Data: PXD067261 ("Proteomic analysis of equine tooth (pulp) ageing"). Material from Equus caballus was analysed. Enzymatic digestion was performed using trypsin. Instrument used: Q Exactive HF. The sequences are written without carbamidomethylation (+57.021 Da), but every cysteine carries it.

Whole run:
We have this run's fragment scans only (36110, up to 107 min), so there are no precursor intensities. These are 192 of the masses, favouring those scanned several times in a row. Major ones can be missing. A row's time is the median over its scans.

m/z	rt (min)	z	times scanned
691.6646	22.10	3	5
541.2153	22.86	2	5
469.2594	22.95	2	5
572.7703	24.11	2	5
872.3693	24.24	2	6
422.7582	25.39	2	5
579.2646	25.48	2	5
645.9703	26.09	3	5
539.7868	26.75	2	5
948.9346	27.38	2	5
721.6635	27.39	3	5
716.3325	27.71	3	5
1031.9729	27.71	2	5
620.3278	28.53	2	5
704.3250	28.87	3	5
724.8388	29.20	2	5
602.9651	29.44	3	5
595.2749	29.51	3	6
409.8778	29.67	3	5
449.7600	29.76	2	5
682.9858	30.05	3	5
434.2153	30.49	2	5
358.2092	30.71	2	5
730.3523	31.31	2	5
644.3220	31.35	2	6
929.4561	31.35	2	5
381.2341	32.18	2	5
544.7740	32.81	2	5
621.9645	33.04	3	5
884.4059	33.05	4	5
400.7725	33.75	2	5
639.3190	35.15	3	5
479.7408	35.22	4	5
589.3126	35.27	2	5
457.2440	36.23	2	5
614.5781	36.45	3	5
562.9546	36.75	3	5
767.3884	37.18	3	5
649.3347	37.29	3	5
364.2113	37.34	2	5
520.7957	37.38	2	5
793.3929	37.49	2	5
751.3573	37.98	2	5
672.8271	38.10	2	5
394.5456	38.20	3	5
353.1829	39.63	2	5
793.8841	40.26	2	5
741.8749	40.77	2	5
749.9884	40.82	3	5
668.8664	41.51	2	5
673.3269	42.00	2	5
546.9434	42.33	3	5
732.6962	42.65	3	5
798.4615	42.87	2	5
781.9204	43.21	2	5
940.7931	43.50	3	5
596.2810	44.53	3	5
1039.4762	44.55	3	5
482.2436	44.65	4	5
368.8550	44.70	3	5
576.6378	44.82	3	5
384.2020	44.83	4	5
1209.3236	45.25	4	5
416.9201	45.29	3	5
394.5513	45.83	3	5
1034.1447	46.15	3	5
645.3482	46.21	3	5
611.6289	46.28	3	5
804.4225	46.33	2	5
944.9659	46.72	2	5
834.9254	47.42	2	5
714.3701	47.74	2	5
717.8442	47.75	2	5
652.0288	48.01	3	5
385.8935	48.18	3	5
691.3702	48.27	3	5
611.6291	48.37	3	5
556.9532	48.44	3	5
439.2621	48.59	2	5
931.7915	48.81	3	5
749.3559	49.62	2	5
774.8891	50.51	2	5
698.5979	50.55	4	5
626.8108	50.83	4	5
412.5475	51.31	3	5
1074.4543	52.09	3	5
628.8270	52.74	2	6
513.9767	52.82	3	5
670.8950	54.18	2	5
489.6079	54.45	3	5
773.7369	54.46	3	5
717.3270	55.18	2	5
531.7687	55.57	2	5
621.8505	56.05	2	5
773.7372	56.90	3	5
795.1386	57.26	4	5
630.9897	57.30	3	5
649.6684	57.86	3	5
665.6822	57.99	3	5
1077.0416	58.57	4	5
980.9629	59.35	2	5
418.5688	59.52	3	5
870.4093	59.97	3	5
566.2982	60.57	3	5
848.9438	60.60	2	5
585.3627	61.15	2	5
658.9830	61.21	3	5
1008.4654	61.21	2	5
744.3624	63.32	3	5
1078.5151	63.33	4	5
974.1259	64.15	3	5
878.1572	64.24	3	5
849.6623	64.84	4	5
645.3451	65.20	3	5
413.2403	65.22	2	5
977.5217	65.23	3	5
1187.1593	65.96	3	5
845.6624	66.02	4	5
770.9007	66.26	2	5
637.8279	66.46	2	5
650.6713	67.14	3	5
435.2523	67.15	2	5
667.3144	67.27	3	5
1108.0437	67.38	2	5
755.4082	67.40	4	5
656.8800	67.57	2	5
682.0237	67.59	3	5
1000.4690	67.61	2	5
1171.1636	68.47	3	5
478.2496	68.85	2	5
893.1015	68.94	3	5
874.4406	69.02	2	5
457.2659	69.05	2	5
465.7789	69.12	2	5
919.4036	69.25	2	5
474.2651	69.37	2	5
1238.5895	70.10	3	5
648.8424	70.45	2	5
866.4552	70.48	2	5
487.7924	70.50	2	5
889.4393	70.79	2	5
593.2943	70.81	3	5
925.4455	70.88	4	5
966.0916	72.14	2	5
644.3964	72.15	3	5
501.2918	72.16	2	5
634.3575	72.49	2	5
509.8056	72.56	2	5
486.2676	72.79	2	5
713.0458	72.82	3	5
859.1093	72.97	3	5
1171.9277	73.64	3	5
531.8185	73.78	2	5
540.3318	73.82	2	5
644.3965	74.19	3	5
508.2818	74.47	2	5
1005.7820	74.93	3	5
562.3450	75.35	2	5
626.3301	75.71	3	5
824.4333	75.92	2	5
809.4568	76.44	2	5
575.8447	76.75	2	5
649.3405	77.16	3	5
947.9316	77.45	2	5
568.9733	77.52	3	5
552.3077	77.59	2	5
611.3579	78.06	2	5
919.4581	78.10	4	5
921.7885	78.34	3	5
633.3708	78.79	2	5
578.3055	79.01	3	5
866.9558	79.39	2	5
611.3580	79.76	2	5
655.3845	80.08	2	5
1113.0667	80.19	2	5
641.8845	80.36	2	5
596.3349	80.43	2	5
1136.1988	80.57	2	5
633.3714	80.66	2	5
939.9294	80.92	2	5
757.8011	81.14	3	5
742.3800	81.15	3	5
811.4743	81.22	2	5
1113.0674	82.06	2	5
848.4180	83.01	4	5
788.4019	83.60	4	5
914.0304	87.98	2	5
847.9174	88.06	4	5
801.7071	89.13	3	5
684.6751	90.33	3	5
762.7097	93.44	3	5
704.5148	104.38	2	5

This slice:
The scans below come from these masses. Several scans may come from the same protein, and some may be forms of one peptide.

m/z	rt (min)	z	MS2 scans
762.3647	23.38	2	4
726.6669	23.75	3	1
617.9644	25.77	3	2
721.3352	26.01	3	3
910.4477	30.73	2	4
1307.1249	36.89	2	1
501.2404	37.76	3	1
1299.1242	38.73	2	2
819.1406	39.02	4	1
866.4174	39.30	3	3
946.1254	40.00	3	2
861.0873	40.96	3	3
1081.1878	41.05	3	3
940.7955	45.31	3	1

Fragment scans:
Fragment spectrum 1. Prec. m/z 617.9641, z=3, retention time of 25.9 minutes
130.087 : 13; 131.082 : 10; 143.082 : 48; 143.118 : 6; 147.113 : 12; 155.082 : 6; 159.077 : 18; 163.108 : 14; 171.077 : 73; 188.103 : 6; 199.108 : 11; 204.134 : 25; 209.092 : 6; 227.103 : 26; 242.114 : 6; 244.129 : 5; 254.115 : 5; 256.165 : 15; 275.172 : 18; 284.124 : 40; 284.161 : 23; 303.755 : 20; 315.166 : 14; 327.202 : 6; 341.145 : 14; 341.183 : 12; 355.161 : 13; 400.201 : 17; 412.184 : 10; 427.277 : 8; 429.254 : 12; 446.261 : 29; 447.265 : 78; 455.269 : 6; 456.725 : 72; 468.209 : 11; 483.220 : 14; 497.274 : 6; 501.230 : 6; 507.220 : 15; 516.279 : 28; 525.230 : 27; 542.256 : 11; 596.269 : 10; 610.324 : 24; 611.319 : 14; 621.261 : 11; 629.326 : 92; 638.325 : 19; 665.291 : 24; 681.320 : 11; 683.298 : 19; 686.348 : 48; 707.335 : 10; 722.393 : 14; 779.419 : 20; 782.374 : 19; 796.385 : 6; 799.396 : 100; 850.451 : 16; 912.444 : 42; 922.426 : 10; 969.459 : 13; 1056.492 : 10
Peaks accounted for:
mz,ion
130.09,y1-NH3
131.08,a2
143.08,internal-AA
147.11,y1
155.08,internal-GP
159.08,b2
171.08,internal-GP[Oxidation]
199.11,internal-P[Oxidation]P[Oxidation]-CO
204.13,y2
227.10,internal-P[Oxidation]P[Oxidation]
242.11,internal-GPS
244.13,a3
254.12,b3-H2O
275.17,y3
284.12,internal-GP[Oxidation]P[Oxidation]
315.17,y7^2
341.15,internal-GP[Oxidation]P[Oxidation]G
355.16,internal-P[Oxidation]GPS
400.20,y9^2
412.18,internal-P[Oxidation]GPSG
456.73,y10^2
468.21,internal-P[Oxidation]P[Oxidation]GPS
483.22,internal-P[Oxidation]P[Oxidation]GAAG
516.28,y6
525.23,internal-P[Oxidation]P[Oxidation]GPSG
629.33,y7
665.29,b8-H2O
683.30,b8
686.35,y8
782.37,y9-NH3
796.39,b9
799.40,y9
912.44,y10
922.43,b11-H2O
969.46,y11
1056.49,y12
Interpretation: TGP[Oxidation]P[Oxidation]GPSGISGP[Oxidation]P[Oxidation]GP[Oxidation]P[Oxidation]GAAGK
Probability: 55%
Other possibilities: TGPP[Oxidation]GP[Oxidation]SGISGP[Oxidation]P[Oxidation]GP[Oxidation]P[Oxidation]GAAGK (15%)
Same sequence; the site is what is uncertain.
From: Collagen type I alpha 2 chain (COL1A2, F6RTI8), if the peptide is right

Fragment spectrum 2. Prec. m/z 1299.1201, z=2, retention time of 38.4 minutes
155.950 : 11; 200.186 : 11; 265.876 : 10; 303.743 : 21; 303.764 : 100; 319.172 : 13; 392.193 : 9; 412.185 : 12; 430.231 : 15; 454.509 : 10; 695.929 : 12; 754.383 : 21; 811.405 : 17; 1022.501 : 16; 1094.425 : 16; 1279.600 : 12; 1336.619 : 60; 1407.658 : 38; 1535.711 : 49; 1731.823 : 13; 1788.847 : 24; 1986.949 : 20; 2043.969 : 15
Peaks accounted for:
mz,ion
319.17,y3
754.38,y8
811.41,y9
1022.50,y11
1279.60,y14
1336.62,y15
1407.66,y16
1535.71,y18
1731.82,y20
1788.85,y21
1986.95,y23
2043.97,y24
Interpretation: GENGPVGPTGPVGAAGP[Oxidation]SGPNGPP[Oxidation]GPAGSR
Probability: 30%
From: Collagen type I alpha 2 chain (COL1A2, F6RTI8), if the peptide is right

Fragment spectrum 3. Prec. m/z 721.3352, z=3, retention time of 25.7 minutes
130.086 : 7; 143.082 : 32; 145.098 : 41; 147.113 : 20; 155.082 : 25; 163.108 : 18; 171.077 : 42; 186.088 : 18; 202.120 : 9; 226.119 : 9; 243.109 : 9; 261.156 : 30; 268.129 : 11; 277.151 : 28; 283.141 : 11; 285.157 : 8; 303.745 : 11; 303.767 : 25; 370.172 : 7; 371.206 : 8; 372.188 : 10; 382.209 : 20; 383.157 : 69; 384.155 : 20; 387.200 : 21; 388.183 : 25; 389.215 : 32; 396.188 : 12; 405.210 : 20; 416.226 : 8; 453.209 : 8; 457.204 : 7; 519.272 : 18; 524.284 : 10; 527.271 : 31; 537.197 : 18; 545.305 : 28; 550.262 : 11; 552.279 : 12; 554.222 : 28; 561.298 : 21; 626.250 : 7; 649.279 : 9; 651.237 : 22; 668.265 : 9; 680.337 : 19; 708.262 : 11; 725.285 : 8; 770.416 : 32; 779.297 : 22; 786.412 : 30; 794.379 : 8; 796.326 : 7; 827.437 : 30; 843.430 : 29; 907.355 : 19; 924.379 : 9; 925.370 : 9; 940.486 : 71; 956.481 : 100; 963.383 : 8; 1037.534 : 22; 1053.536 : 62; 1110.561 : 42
Peaks accounted for:
mz,ion
130.09,y1-NH3
147.11,y1
226.12,b3
243.11,internal-NGA
261.16,y3
268.13,internal-PGP[Oxidation]
283.14,b4
285.16,internal-QGV
370.17,internal-AQGP[Oxidation]
371.21,y4-H2O
372.19,y4-NH3
382.21,internal-PQGV
383.16,internal-PGP[Oxidation]D
389.22,y4
396.19,b5
453.21,internal-P[Oxidation]GPQG
527.27,y11^2
545.31,y6
552.28,internal-P[Oxidation]GPQGV
554.22,internal-PGP[Oxidation]DGN
770.42,y8
779.30,b9-NH3
796.33,b9
827.44,y9
907.36,b11-NH3
924.38,b11
940.49,y10
1053.54,y11
1110.56,y12
Interpretation: GAPGP[Oxidation]DGNNGAQGP[Oxidation]P[Oxidation]GPQGVQGGK
Probability: 30%
Other possibilities: GAPGP[Oxidation]DGNNGAQGPP[Oxidation]GP[Oxidation]QGVQGGK (20%); GAP[Oxidation]GPDGNNGAQGP[Oxidation]P[Oxidation]GPQGVQGGK (10%); GAP[Oxidation]GPDGNNGAQGPP[Oxidation]GP[Oxidation]QGVQGGK (10%)
Same sequence; the site is what is uncertain.
From: Collagen type I alpha 2 chain (COL1A2, F6RTI8), if the peptide is right

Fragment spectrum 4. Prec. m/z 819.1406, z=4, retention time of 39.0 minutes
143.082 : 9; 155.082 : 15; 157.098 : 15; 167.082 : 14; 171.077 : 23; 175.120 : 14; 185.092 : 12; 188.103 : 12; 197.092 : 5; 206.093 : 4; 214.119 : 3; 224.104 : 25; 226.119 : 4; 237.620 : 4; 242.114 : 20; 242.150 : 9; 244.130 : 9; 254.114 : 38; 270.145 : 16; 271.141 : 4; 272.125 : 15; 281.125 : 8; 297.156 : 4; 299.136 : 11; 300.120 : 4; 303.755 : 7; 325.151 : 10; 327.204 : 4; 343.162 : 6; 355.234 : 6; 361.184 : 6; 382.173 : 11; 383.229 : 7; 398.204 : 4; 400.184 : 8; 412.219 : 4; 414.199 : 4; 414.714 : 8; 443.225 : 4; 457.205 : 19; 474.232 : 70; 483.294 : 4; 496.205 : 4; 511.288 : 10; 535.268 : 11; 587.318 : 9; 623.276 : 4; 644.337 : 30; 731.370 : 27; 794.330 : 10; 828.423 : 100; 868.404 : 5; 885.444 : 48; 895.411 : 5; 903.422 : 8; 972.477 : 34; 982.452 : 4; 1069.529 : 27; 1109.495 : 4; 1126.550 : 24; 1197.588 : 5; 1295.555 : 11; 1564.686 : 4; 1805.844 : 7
Peaks accounted for:
mz,ion
143.08,internal-GP[Oxidation]-CO
155.08,b2
157.10,internal-GV
167.08,internal-PS-H2O
171.08,internal-GP[Oxidation]
175.12,y1
185.09,internal-PS
214.12,a3
224.10,b3-H2O
226.12,internal-AGP
237.62,y4^2
242.11,b3
242.15,internal-LGA
254.11,internal-P[Oxidation]GT-H2O
270.15,internal-P[Oxidation]GV
271.14,a4
272.13,internal-P[Oxidation]GT
281.13,b4-H2O
299.14,b4
300.12,internal-GEP[Oxidation]
327.20,internal-GVLG
343.16,internal-AP[Oxidation]GT
361.18,y3
383.23,internal-P[Oxidation]GVL
400.18,internal-P[Oxidation]GTAG
414.71,y8^2
443.23,y9^2
457.21,y4-NH3
474.23,y4
511.29,internal-P[Oxidation]GVLGA
535.27,y11^2
587.32,y5
644.34,y6
731.37,y7
828.42,y8
885.44,y9
903.42,b20^2
972.48,y10
1069.53,y11
1109.50,b12
1126.55,y12
1197.59,y13
1295.56,b14
1564.69,b17
1805.84,b20
Interpretation: GPSGP[Oxidation]P[Oxidation]GP[Oxidation]DGNKGEP[Oxidation]GVLGAP[Oxidation]GTAGPSGPSGLP[Oxidation]GER
Probability: 30%
From: Collagen type I alpha 2 chain (COL1A2, F6RTI8), if the peptide is right

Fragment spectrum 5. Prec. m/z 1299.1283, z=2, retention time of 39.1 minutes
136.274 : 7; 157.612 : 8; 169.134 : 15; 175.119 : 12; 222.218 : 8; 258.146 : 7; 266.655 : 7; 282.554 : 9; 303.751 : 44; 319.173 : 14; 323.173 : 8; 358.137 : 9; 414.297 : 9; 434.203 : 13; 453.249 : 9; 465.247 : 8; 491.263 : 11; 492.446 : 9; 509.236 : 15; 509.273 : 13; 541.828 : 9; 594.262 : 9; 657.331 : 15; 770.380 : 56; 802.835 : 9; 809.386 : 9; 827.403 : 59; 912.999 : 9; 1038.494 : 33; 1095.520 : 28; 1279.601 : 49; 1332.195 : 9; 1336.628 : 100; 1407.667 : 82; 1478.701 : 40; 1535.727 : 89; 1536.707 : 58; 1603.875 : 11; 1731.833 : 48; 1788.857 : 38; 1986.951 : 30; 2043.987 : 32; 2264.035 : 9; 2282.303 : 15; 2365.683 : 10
Peaks accounted for:
mz,ion
175.12,y1
319.17,y3
358.14,b4
453.25,internal-PVGAAG
509.24,internal-P[Oxidation]P[Oxidation]GPAG
509.27,internal-PVGPTG
594.26,b7-NH3
657.33,y7
770.38,y8
809.39,b9
827.40,y9
1038.49,y11
1095.52,y12
1279.60,y14
1336.63,y15
1407.67,y16
1478.70,y17
1535.73,y18
1731.83,y20
1788.86,y21
1986.95,y23
2043.99,y24
Interpretation: GENGPVGPTGPVGAAGPSGPNGP[Oxidation]P[Oxidation]GPAGSR
Probability: 65%
From: Collagen type I alpha 2 chain (COL1A2, F6RTI8), if the peptide is right

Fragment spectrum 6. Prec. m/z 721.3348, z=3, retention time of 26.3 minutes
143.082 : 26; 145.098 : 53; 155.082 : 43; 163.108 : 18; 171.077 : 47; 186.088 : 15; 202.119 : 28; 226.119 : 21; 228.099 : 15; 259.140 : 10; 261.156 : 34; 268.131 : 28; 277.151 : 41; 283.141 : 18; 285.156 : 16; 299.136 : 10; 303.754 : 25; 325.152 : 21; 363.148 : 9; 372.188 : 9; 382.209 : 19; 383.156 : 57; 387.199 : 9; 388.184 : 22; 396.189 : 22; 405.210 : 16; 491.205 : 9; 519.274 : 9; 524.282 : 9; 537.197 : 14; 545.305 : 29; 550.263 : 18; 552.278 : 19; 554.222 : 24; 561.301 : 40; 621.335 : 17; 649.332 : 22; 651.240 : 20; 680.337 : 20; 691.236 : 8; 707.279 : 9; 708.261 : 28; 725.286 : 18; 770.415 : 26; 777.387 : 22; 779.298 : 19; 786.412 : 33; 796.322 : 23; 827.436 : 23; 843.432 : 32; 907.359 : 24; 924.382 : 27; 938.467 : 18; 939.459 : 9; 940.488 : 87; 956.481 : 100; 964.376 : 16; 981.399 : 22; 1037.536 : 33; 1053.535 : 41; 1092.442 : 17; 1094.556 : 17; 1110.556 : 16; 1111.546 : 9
Peaks accounted for: none
Interpretation: no peptide assigned

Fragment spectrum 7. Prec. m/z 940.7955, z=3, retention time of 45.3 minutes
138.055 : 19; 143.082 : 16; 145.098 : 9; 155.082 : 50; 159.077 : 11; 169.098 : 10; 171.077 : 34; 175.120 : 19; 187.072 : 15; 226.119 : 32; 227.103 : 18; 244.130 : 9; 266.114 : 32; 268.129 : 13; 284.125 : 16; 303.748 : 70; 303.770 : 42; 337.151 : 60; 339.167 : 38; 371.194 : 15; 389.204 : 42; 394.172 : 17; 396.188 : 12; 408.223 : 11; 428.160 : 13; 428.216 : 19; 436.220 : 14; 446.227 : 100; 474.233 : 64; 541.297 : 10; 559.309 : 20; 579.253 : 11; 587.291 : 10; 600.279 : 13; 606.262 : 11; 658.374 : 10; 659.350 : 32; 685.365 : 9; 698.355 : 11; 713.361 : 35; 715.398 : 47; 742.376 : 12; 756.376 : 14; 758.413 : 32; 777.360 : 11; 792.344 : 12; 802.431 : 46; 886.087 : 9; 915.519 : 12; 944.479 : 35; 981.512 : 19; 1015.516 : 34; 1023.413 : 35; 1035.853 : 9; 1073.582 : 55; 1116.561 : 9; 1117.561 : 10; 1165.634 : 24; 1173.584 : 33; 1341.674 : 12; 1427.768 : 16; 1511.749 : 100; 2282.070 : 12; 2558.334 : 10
Peaks accounted for:
mz,ion
159.08,a2
175.12,y1
187.07,b2
226.12,internal-GPA
268.13,internal-GPP[Oxidation]
339.17,internal-AGPP[Oxidation]
371.19,y7-NH3^2
396.19,internal-P[Oxidation]GPAG
428.22,internal-KP[Oxidation]GE
436.22,internal-PAGPP[Oxidation]
474.23,y4
579.25,b7-H2O
587.29,y12^2
600.28,internal-PP[Oxidation]GFQG
659.35,y6
756.38,y16^2
758.41,y7
944.48,y9
1015.52,y10
1116.56,y11
1117.56,y11 iso1
1173.58,y12
1341.67,y14
1511.75,y16
Interpretation: GEQGPAGPP[Oxidation]GFQGLP[Oxidation]GPAGTAGEVGKP[Oxidation]GER
Probability: 35%
From: Collagen type I alpha 2 chain (COL1A2, F6RTI8), if the peptide is right

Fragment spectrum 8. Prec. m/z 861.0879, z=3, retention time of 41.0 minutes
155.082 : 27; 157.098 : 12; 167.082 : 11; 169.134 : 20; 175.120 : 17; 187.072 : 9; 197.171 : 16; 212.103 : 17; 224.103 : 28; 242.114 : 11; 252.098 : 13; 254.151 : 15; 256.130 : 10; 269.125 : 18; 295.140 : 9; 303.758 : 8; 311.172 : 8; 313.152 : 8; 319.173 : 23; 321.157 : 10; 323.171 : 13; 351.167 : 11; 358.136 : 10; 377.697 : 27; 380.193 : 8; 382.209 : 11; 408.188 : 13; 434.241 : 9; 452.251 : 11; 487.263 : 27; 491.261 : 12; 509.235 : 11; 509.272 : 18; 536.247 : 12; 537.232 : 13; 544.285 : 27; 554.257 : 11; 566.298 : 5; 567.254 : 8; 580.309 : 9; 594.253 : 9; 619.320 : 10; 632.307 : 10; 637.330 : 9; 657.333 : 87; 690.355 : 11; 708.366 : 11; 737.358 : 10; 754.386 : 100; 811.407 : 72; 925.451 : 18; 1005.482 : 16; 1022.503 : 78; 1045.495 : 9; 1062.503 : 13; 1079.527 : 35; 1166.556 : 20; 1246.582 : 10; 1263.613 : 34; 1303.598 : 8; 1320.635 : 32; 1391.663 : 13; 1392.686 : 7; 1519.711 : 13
Peaks accounted for:
mz,ion
155.08,internal-GP
157.10,internal-VG
175.12,y1
187.07,b2
212.10,internal-PN
224.10,internal-GPS-H2O
242.11,internal-GPS
254.15,internal-GPV
256.13,internal-GPT
269.13,internal-NGP
311.17,internal-GPVG
313.15,internal-GPTG
319.17,y3
358.14,b4
377.70,y8^2
452.25,internal-PVGPT
487.26,y5
509.27,internal-PVGPTG
536.25,b6-H2O
537.23,b6-NH3
544.29,y6
554.26,b6
594.25,b7-NH3
632.31,y14^2
657.33,y7
737.36,y8-NH3
754.39,y8
811.41,y9
925.45,y10
1005.48,y11-NH3
1022.50,y11
1045.50,b12-NH3
1079.53,y12
1166.56,y13
1246.58,y14-NH3
1263.61,y14
1303.60,y15-NH3
1320.64,y15
1391.66,y16
Interpretation: GENGPVGPTGPVGAAGPSGPNGPP[Oxidation]GPAGSR
Probability: 90%
From: Collagen type I alpha 2 chain (COL1A2, F6RTI8)

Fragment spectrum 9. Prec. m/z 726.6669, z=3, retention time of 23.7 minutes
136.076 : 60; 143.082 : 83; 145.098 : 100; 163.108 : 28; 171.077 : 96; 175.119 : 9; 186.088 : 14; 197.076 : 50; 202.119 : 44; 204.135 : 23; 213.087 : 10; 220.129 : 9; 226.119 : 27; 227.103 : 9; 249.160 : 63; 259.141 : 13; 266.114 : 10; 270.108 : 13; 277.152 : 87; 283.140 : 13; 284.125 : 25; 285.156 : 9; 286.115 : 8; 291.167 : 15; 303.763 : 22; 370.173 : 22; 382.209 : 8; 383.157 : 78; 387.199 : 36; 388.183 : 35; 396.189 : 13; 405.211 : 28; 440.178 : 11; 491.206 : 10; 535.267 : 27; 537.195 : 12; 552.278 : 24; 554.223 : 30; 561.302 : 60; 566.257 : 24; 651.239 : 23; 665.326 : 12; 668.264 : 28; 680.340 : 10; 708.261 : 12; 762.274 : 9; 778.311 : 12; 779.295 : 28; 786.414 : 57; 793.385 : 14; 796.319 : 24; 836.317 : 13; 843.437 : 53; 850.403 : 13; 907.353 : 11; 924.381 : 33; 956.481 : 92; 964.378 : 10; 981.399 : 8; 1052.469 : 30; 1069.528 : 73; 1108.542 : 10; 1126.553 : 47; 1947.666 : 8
Peaks accounted for: none
Interpretation: none found

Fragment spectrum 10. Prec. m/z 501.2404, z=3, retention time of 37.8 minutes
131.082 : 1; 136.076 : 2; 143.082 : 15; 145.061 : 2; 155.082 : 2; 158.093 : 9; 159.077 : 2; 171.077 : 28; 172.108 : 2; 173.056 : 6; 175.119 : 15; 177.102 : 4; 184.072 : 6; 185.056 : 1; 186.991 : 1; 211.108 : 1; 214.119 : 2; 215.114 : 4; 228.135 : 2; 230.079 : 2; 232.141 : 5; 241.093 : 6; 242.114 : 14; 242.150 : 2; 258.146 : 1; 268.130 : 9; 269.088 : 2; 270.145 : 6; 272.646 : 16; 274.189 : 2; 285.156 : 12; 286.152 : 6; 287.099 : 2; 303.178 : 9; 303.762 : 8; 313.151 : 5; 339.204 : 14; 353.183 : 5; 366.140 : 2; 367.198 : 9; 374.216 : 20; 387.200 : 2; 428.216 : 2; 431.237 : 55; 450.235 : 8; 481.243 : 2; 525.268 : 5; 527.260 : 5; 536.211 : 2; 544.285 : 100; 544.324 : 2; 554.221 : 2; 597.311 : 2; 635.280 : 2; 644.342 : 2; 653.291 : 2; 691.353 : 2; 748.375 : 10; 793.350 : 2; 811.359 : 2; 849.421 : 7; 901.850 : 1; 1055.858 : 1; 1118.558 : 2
Peaks accounted for:
mz,ion
131.08,internal-TG-CO
143.08,internal-AA
145.06,a2
155.08,internal-GP
158.09,y1-NH3
159.08,internal-TG
171.08,internal-P[Oxidation]G
173.06,b2
175.12,y1
211.11,internal-PP[Oxidation]
215.11,y2-NH3
230.08,b3
232.14,y2
242.11,internal-P[Oxidation]GA
258.15,internal-GVT
268.13,internal-GPP[Oxidation]
269.09,b4-H2O
270.15,internal-P[Oxidation]GV
272.65,y6^2
286.15,y3-NH3
287.10,b4
303.18,y3
313.15,internal-P[Oxidation]GAA
366.14,b5-H2O
367.20,internal-PP[Oxidation]GV
374.22,y4
428.22,internal-P[Oxidation]GVTG
431.24,y5
525.27,internal-PP[Oxidation]GVTG
527.26,y6-NH3
536.21,b7-H2O
544.29,y6
554.22,b7
635.28,b8-H2O
653.29,b8
691.35,y7
748.38,y8
793.35,b10-H2O
811.36,b10
849.42,y9
1118.56,y12
Interpretation: GDGGPP[Oxidation]GVTGFP[Oxidation]GAAGR
Probability: 75%
From: Collagen type I alpha 2 chain (COL1A2, F6RTI8), if the peptide is right

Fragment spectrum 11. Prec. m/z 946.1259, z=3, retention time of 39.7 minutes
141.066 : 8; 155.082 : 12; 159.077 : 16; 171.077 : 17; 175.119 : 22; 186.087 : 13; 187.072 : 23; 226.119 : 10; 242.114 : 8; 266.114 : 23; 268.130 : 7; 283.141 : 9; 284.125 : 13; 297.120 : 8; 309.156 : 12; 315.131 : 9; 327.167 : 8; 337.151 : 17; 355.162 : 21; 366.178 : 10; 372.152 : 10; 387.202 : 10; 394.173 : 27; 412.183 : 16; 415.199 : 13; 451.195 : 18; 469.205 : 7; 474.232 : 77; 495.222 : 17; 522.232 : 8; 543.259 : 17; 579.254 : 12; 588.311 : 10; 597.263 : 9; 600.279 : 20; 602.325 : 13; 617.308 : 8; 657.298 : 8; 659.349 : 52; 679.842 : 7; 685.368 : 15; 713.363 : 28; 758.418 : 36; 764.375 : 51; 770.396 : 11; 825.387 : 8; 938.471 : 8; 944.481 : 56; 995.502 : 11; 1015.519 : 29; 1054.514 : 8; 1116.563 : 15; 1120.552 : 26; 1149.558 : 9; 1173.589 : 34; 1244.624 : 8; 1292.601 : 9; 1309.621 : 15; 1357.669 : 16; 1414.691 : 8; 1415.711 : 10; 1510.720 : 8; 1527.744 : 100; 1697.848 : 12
Peaks accounted for:
mz,ion
155.08,internal-GP
159.08,a2
171.08,internal-P[Oxidation]G
175.12,y1
186.09,internal-QG
187.07,b2
226.12,internal-GPA
242.11,internal-GP[Oxidation]A
268.13,internal-GPP[Oxidation]
283.14,internal-QGP
284.13,internal-P[Oxidation]GP[Oxidation]
297.12,b3-H2O
315.13,b3
355.16,internal-P[Oxidation]GP[Oxidation]A
372.15,b4
412.18,internal-EQGP
415.20,internal-PP[Oxidation]GF
451.20,b5-H2O
469.21,b5
474.23,y4
522.23,b6-H2O
543.26,internal-PP[Oxidation]GFQ
579.25,b7-H2O
597.26,b7
600.28,internal-PP[Oxidation]GFQG
602.33,y5
659.35,y6
758.42,y7
764.38,y16^2
944.48,y9
1015.52,y10
1116.56,y11
1120.55,y23^2
1173.59,y12
1244.62,y13
1292.60,b14-NH3
1309.62,b14
1357.67,y14
1414.69,y15
1510.72,y16-NH3
1527.74,y16
1697.85,y18
Interpretation: GEQGPAGPP[Oxidation]GFQGLP[Oxidation]GP[Oxidation]AGTAGEVGKP[Oxidation]GER
Probability: 65%
From: Collagen type I alpha 2 chain (COL1A2, F6RTI8), if the peptide is right

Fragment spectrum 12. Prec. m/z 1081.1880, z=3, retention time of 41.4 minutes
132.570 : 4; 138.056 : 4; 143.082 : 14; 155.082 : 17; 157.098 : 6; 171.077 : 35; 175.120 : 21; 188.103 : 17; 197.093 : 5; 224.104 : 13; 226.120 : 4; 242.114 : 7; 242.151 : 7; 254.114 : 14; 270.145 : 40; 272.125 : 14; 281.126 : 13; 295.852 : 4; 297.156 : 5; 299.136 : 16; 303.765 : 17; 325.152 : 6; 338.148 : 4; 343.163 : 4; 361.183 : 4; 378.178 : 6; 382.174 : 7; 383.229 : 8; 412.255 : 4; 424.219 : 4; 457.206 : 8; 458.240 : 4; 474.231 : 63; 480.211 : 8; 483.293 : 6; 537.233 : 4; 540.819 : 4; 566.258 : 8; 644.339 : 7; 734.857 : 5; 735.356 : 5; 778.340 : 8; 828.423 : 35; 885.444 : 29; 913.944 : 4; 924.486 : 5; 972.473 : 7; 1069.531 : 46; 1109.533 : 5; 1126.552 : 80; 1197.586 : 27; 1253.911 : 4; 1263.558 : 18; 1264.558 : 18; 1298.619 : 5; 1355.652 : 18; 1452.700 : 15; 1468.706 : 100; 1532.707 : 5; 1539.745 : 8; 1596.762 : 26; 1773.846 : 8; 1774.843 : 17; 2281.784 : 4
Peaks accounted for:
mz,ion
143.08,internal-P[Oxidation]G-CO
155.08,b2
157.10,internal-GV
171.08,internal-P[Oxidation]G
175.12,y1
224.10,b3-H2O
226.12,internal-AGP
242.11,b3
242.15,internal-LGA
254.11,internal-P[Oxidation]GT-H2O
270.15,internal-P[Oxidation]GV
272.13,internal-P[Oxidation]GT
281.13,b4-H2O
299.14,b4
325.15,internal-GPP[Oxidation]G
343.16,internal-AP[Oxidation]GT
361.18,y3
378.18,b5-H2O
383.23,internal-P[Oxidation]GVL
457.21,y4-NH3
474.23,y4
480.21,internal-PP[Oxidation]GPD
537.23,internal-PP[Oxidation]GPDG
566.26,b7
644.34,y6
734.86,y16^2
735.36,y16^2 iso1
778.34,b9
828.42,y8
885.44,y9
972.47,y10
1069.53,y11
1109.53,y12-NH3
1126.55,y12
1197.59,y13
1263.56,b14
1264.56,b14 iso1
1355.65,y15
1468.71,y16
1532.71,b17
1539.75,y17
1596.76,y18
1773.85,b20
Interpretation: GPSGPP[Oxidation]GPDGNKGEP[Oxidation]GVLGAP[Oxidation]GTAGPSGPSGLP[Oxidation]GER
Probability: 75%
From: Collagen type I alpha 2 chain (COL1A2, F6RTI8), if the peptide is right

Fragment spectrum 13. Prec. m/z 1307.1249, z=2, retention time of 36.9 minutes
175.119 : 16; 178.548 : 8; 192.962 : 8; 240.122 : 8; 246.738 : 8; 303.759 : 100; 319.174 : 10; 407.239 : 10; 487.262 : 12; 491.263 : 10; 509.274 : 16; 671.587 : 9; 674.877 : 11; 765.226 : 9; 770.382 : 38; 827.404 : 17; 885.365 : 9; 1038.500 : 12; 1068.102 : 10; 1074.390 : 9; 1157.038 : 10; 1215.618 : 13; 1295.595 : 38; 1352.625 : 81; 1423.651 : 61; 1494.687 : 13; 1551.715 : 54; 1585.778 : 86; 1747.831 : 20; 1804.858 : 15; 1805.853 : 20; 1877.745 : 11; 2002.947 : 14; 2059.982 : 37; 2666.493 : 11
Against scan 8, the neutral mass is about 31.99 Da heavier. Shared peaks include that scan's y1, y3 and y5. Shifted by that mass: scan 8's y14 to 1295.60, y15 to 1352.63, y16 to 1423.65.
Peaks accounted for:
mz,ion
175.12,y1
319.17,y3
487.26,y5
509.27,internal-PVGPTG
770.38,y8
827.40,y9
1038.50,y11
1295.60,y14
1352.63,y15
1423.65,y16
1494.69,y17
1551.72,y18
1747.83,y20
1804.86,y21
1805.85,y21 iso1
2002.95,y23
2059.98,y24
Interpretation: GENGPVGPTGPVGAAGP[Oxidation]SGPNGP[Oxidation]P[Oxidation]GPAGSR
Probability: 60%
Other possibilities: GENGPVGPTGPVGAAGP[Oxidation]SGPNGPP[Oxidation]GP[Oxidation]AGSR (5%)
Same sequence; the site is what is uncertain.
From: Collagen type I alpha 2 chain (COL1A2, F6RTI8), if the peptide is right

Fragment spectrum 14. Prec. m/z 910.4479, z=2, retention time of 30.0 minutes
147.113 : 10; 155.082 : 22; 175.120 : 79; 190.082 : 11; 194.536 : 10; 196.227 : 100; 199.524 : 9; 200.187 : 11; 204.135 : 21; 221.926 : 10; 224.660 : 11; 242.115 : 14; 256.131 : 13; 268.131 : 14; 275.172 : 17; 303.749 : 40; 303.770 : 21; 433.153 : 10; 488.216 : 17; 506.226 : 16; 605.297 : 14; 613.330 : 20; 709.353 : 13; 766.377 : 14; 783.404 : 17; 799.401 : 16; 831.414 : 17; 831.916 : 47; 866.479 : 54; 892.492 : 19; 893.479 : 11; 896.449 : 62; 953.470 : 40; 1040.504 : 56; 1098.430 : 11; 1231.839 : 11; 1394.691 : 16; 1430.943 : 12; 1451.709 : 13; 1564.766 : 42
Peaks accounted for:
mz,ion
147.11,y1
204.14,y2
242.12,internal-GPS
256.13,b3
268.13,internal-GPP[Oxidation]
275.17,y3
613.33,y7
766.38,y9-NH3
783.40,y9
831.41,y19^2
896.45,y10
953.47,y11
1040.50,y12
1394.69,y16
1451.71,y17
1564.77,y18
Interpretation: TGPP[Oxidation]GPSGISGP[Oxidation]P[Oxidation]GPP[Oxidation]GAAGK
Probability: 70%
From: Collagen type I alpha 2 chain (COL1A2, F6RTI8), if the peptide is right

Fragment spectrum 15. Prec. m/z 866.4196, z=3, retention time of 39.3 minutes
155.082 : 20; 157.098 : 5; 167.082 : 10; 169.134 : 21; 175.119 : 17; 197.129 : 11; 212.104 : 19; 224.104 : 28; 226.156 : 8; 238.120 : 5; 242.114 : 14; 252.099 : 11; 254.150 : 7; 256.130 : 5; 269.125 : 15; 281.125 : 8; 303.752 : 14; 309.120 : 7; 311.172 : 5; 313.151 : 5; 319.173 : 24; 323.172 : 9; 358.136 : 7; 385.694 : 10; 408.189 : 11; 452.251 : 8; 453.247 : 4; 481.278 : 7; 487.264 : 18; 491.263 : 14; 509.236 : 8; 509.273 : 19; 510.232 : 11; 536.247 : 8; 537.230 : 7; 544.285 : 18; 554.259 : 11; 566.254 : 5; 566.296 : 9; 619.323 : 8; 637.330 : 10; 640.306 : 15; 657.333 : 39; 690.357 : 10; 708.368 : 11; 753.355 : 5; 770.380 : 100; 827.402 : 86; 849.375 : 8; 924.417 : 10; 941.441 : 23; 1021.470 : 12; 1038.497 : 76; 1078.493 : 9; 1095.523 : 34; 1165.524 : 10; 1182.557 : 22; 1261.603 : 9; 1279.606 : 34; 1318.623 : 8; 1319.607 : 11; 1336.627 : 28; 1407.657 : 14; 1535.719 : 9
Compared with scan 8, this peptide measures about 16.00 Da heavier. Recurring here: scan 8's b4, b6, y1, y3, y5, y6 and y7. Shifted by that mass, divided by the ion's charge: scan 8's y8 to 770.38, y8^2 to 385.69, y9 to 827.40, y10 to 941.44, y11 to 1038.50.
Peaks accounted for:
mz,ion
155.08,internal-GP
157.10,internal-VG
169.13,internal-PV-CO
175.12,y1
197.13,internal-PV
212.10,internal-PN
224.10,internal-GPS-H2O
238.12,internal-GPT-H2O
242.11,internal-GPS
254.15,internal-GPV
256.13,internal-GPT
269.13,internal-NGP
311.17,internal-GPVG
313.15,internal-GPTG
319.17,y3
358.14,b4
385.69,y8^2
452.25,internal-PVGPT
453.25,internal-PVGAAG
487.26,y5
509.24,internal-P[Oxidation]P[Oxidation]GPAG
509.27,internal-PVGPTG
510.23,internal-PSGPNG
536.25,b6-H2O
537.23,b6-NH3
544.29,y6
554.26,b6
640.31,y14^2
657.33,y7
753.36,y8-NH3
770.38,y8
827.40,y9
849.38,b10-NH3
924.42,y10-NH3
941.44,y10
1021.47,y11-NH3
1038.50,y11
1078.49,y12-NH3
1095.52,y12
1165.52,y13-NH3
1182.56,y13
1279.61,y14
1319.61,y15-NH3
1336.63,y15
1407.66,y16
1535.72,y18
Interpretation: GENGPVGPTGPVGAAGPSGPNGP[Oxidation]P[Oxidation]GPAGSR
Probability: 90%
From: Collagen type I alpha 2 chain (COL1A2, F6RTI8)

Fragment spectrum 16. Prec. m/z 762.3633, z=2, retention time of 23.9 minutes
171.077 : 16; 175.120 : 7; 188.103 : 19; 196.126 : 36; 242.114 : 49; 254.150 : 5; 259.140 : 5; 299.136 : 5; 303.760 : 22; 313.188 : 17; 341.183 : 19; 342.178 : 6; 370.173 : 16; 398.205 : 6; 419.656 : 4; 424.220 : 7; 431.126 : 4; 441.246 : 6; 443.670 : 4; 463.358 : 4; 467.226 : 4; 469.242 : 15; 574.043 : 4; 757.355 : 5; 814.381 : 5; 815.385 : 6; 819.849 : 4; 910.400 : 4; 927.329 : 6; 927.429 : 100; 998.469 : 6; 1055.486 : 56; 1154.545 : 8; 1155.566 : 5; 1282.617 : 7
Peaks accounted for:
mz,ion
171.08,internal-P[Oxidation]G
175.12,y1
242.11,b3
299.14,b4
341.18,internal-P[Oxidation]GAV
342.18,a5
370.17,b5
398.21,internal-P[Oxidation]GAVG
441.25,a6
467.23,internal-P[Oxidation]GPAGA
469.24,b6
757.36,y8
814.38,y9
910.40,y10-NH3
927.43,y10
998.47,y11
1055.49,y12
1282.62,y15
Interpretation: GAP[Oxidation]GAVGAP[Oxidation]GPAGANGDR
Probability: 70%
From: Collagen type I alpha 2 chain (COL1A2, F6RTI8), if the peptide is right

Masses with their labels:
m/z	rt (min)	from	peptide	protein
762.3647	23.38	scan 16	GAP[Oxidation]GAVGAP[Oxidation]GPAGANGDR (uncertain)	COL1A2, if the peptide is right
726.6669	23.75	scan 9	unlabelled	-
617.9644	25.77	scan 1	TGP[Oxidation]P[Oxidation]GPSGISGP[Oxidation]P[Oxidation]GP[Oxidation]P[Oxidation]GAAGK (uncertain)	COL1A2, if the peptide is right
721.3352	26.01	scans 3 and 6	GAPGP[Oxidation]DGNNGAQGP[Oxidation]P[Oxidation]GPQGVQGGK (only a guess)	COL1A2, if the peptide is right
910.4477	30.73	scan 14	TGPP[Oxidation]GPSGISGP[Oxidation]P[Oxidation]GPP[Oxidation]GAAGK (uncertain)	COL1A2, if the peptide is right
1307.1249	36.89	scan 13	GENGPVGPTGPVGAAGP[Oxidation]SGPNGP[Oxidation]P[Oxidation]GPAGSR (uncertain)	COL1A2, if the peptide is right
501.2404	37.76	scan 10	GDGGPP[Oxidation]GVTGFP[Oxidation]GAAGR (uncertain)	COL1A2, if the peptide is right
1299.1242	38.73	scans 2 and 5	GENGPVGPTGPVGAAGPSGPNGP[Oxidation]P[Oxidation]GPAGSR (uncertain)	COL1A2, if the peptide is right
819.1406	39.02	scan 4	GPSGP[Oxidation]P[Oxidation]GP[Oxidation]DGNKGEP[Oxidation]GVLGAP[Oxidation]GTAGPSGPSGLP[Oxidation]GER (only a guess)	COL1A2, if the peptide is right
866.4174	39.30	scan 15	GENGPVGPTGPVGAAGPSGPNGP[Oxidation]P[Oxidation]GPAGSR	COL1A2
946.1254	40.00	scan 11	GEQGPAGPP[Oxidation]GFQGLP[Oxidation]GP[Oxidation]AGTAGEVGKP[Oxidation]GER (uncertain)	COL1A2, if the peptide is right
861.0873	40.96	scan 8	GENGPVGPTGPVGAAGPSGPNGPP[Oxidation]GPAGSR	COL1A2
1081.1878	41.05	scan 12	GPSGPP[Oxidation]GPDGNKGEP[Oxidation]GVLGAP[Oxidation]GTAGPSGPSGLP[Oxidation]GER (uncertain)	COL1A2, if the peptide is right
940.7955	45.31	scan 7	GEQGPAGPP[Oxidation]GFQGLP[Oxidation]GPAGTAGEVGKP[Oxidation]GER (only a guess)	COL1A2, if the peptide is right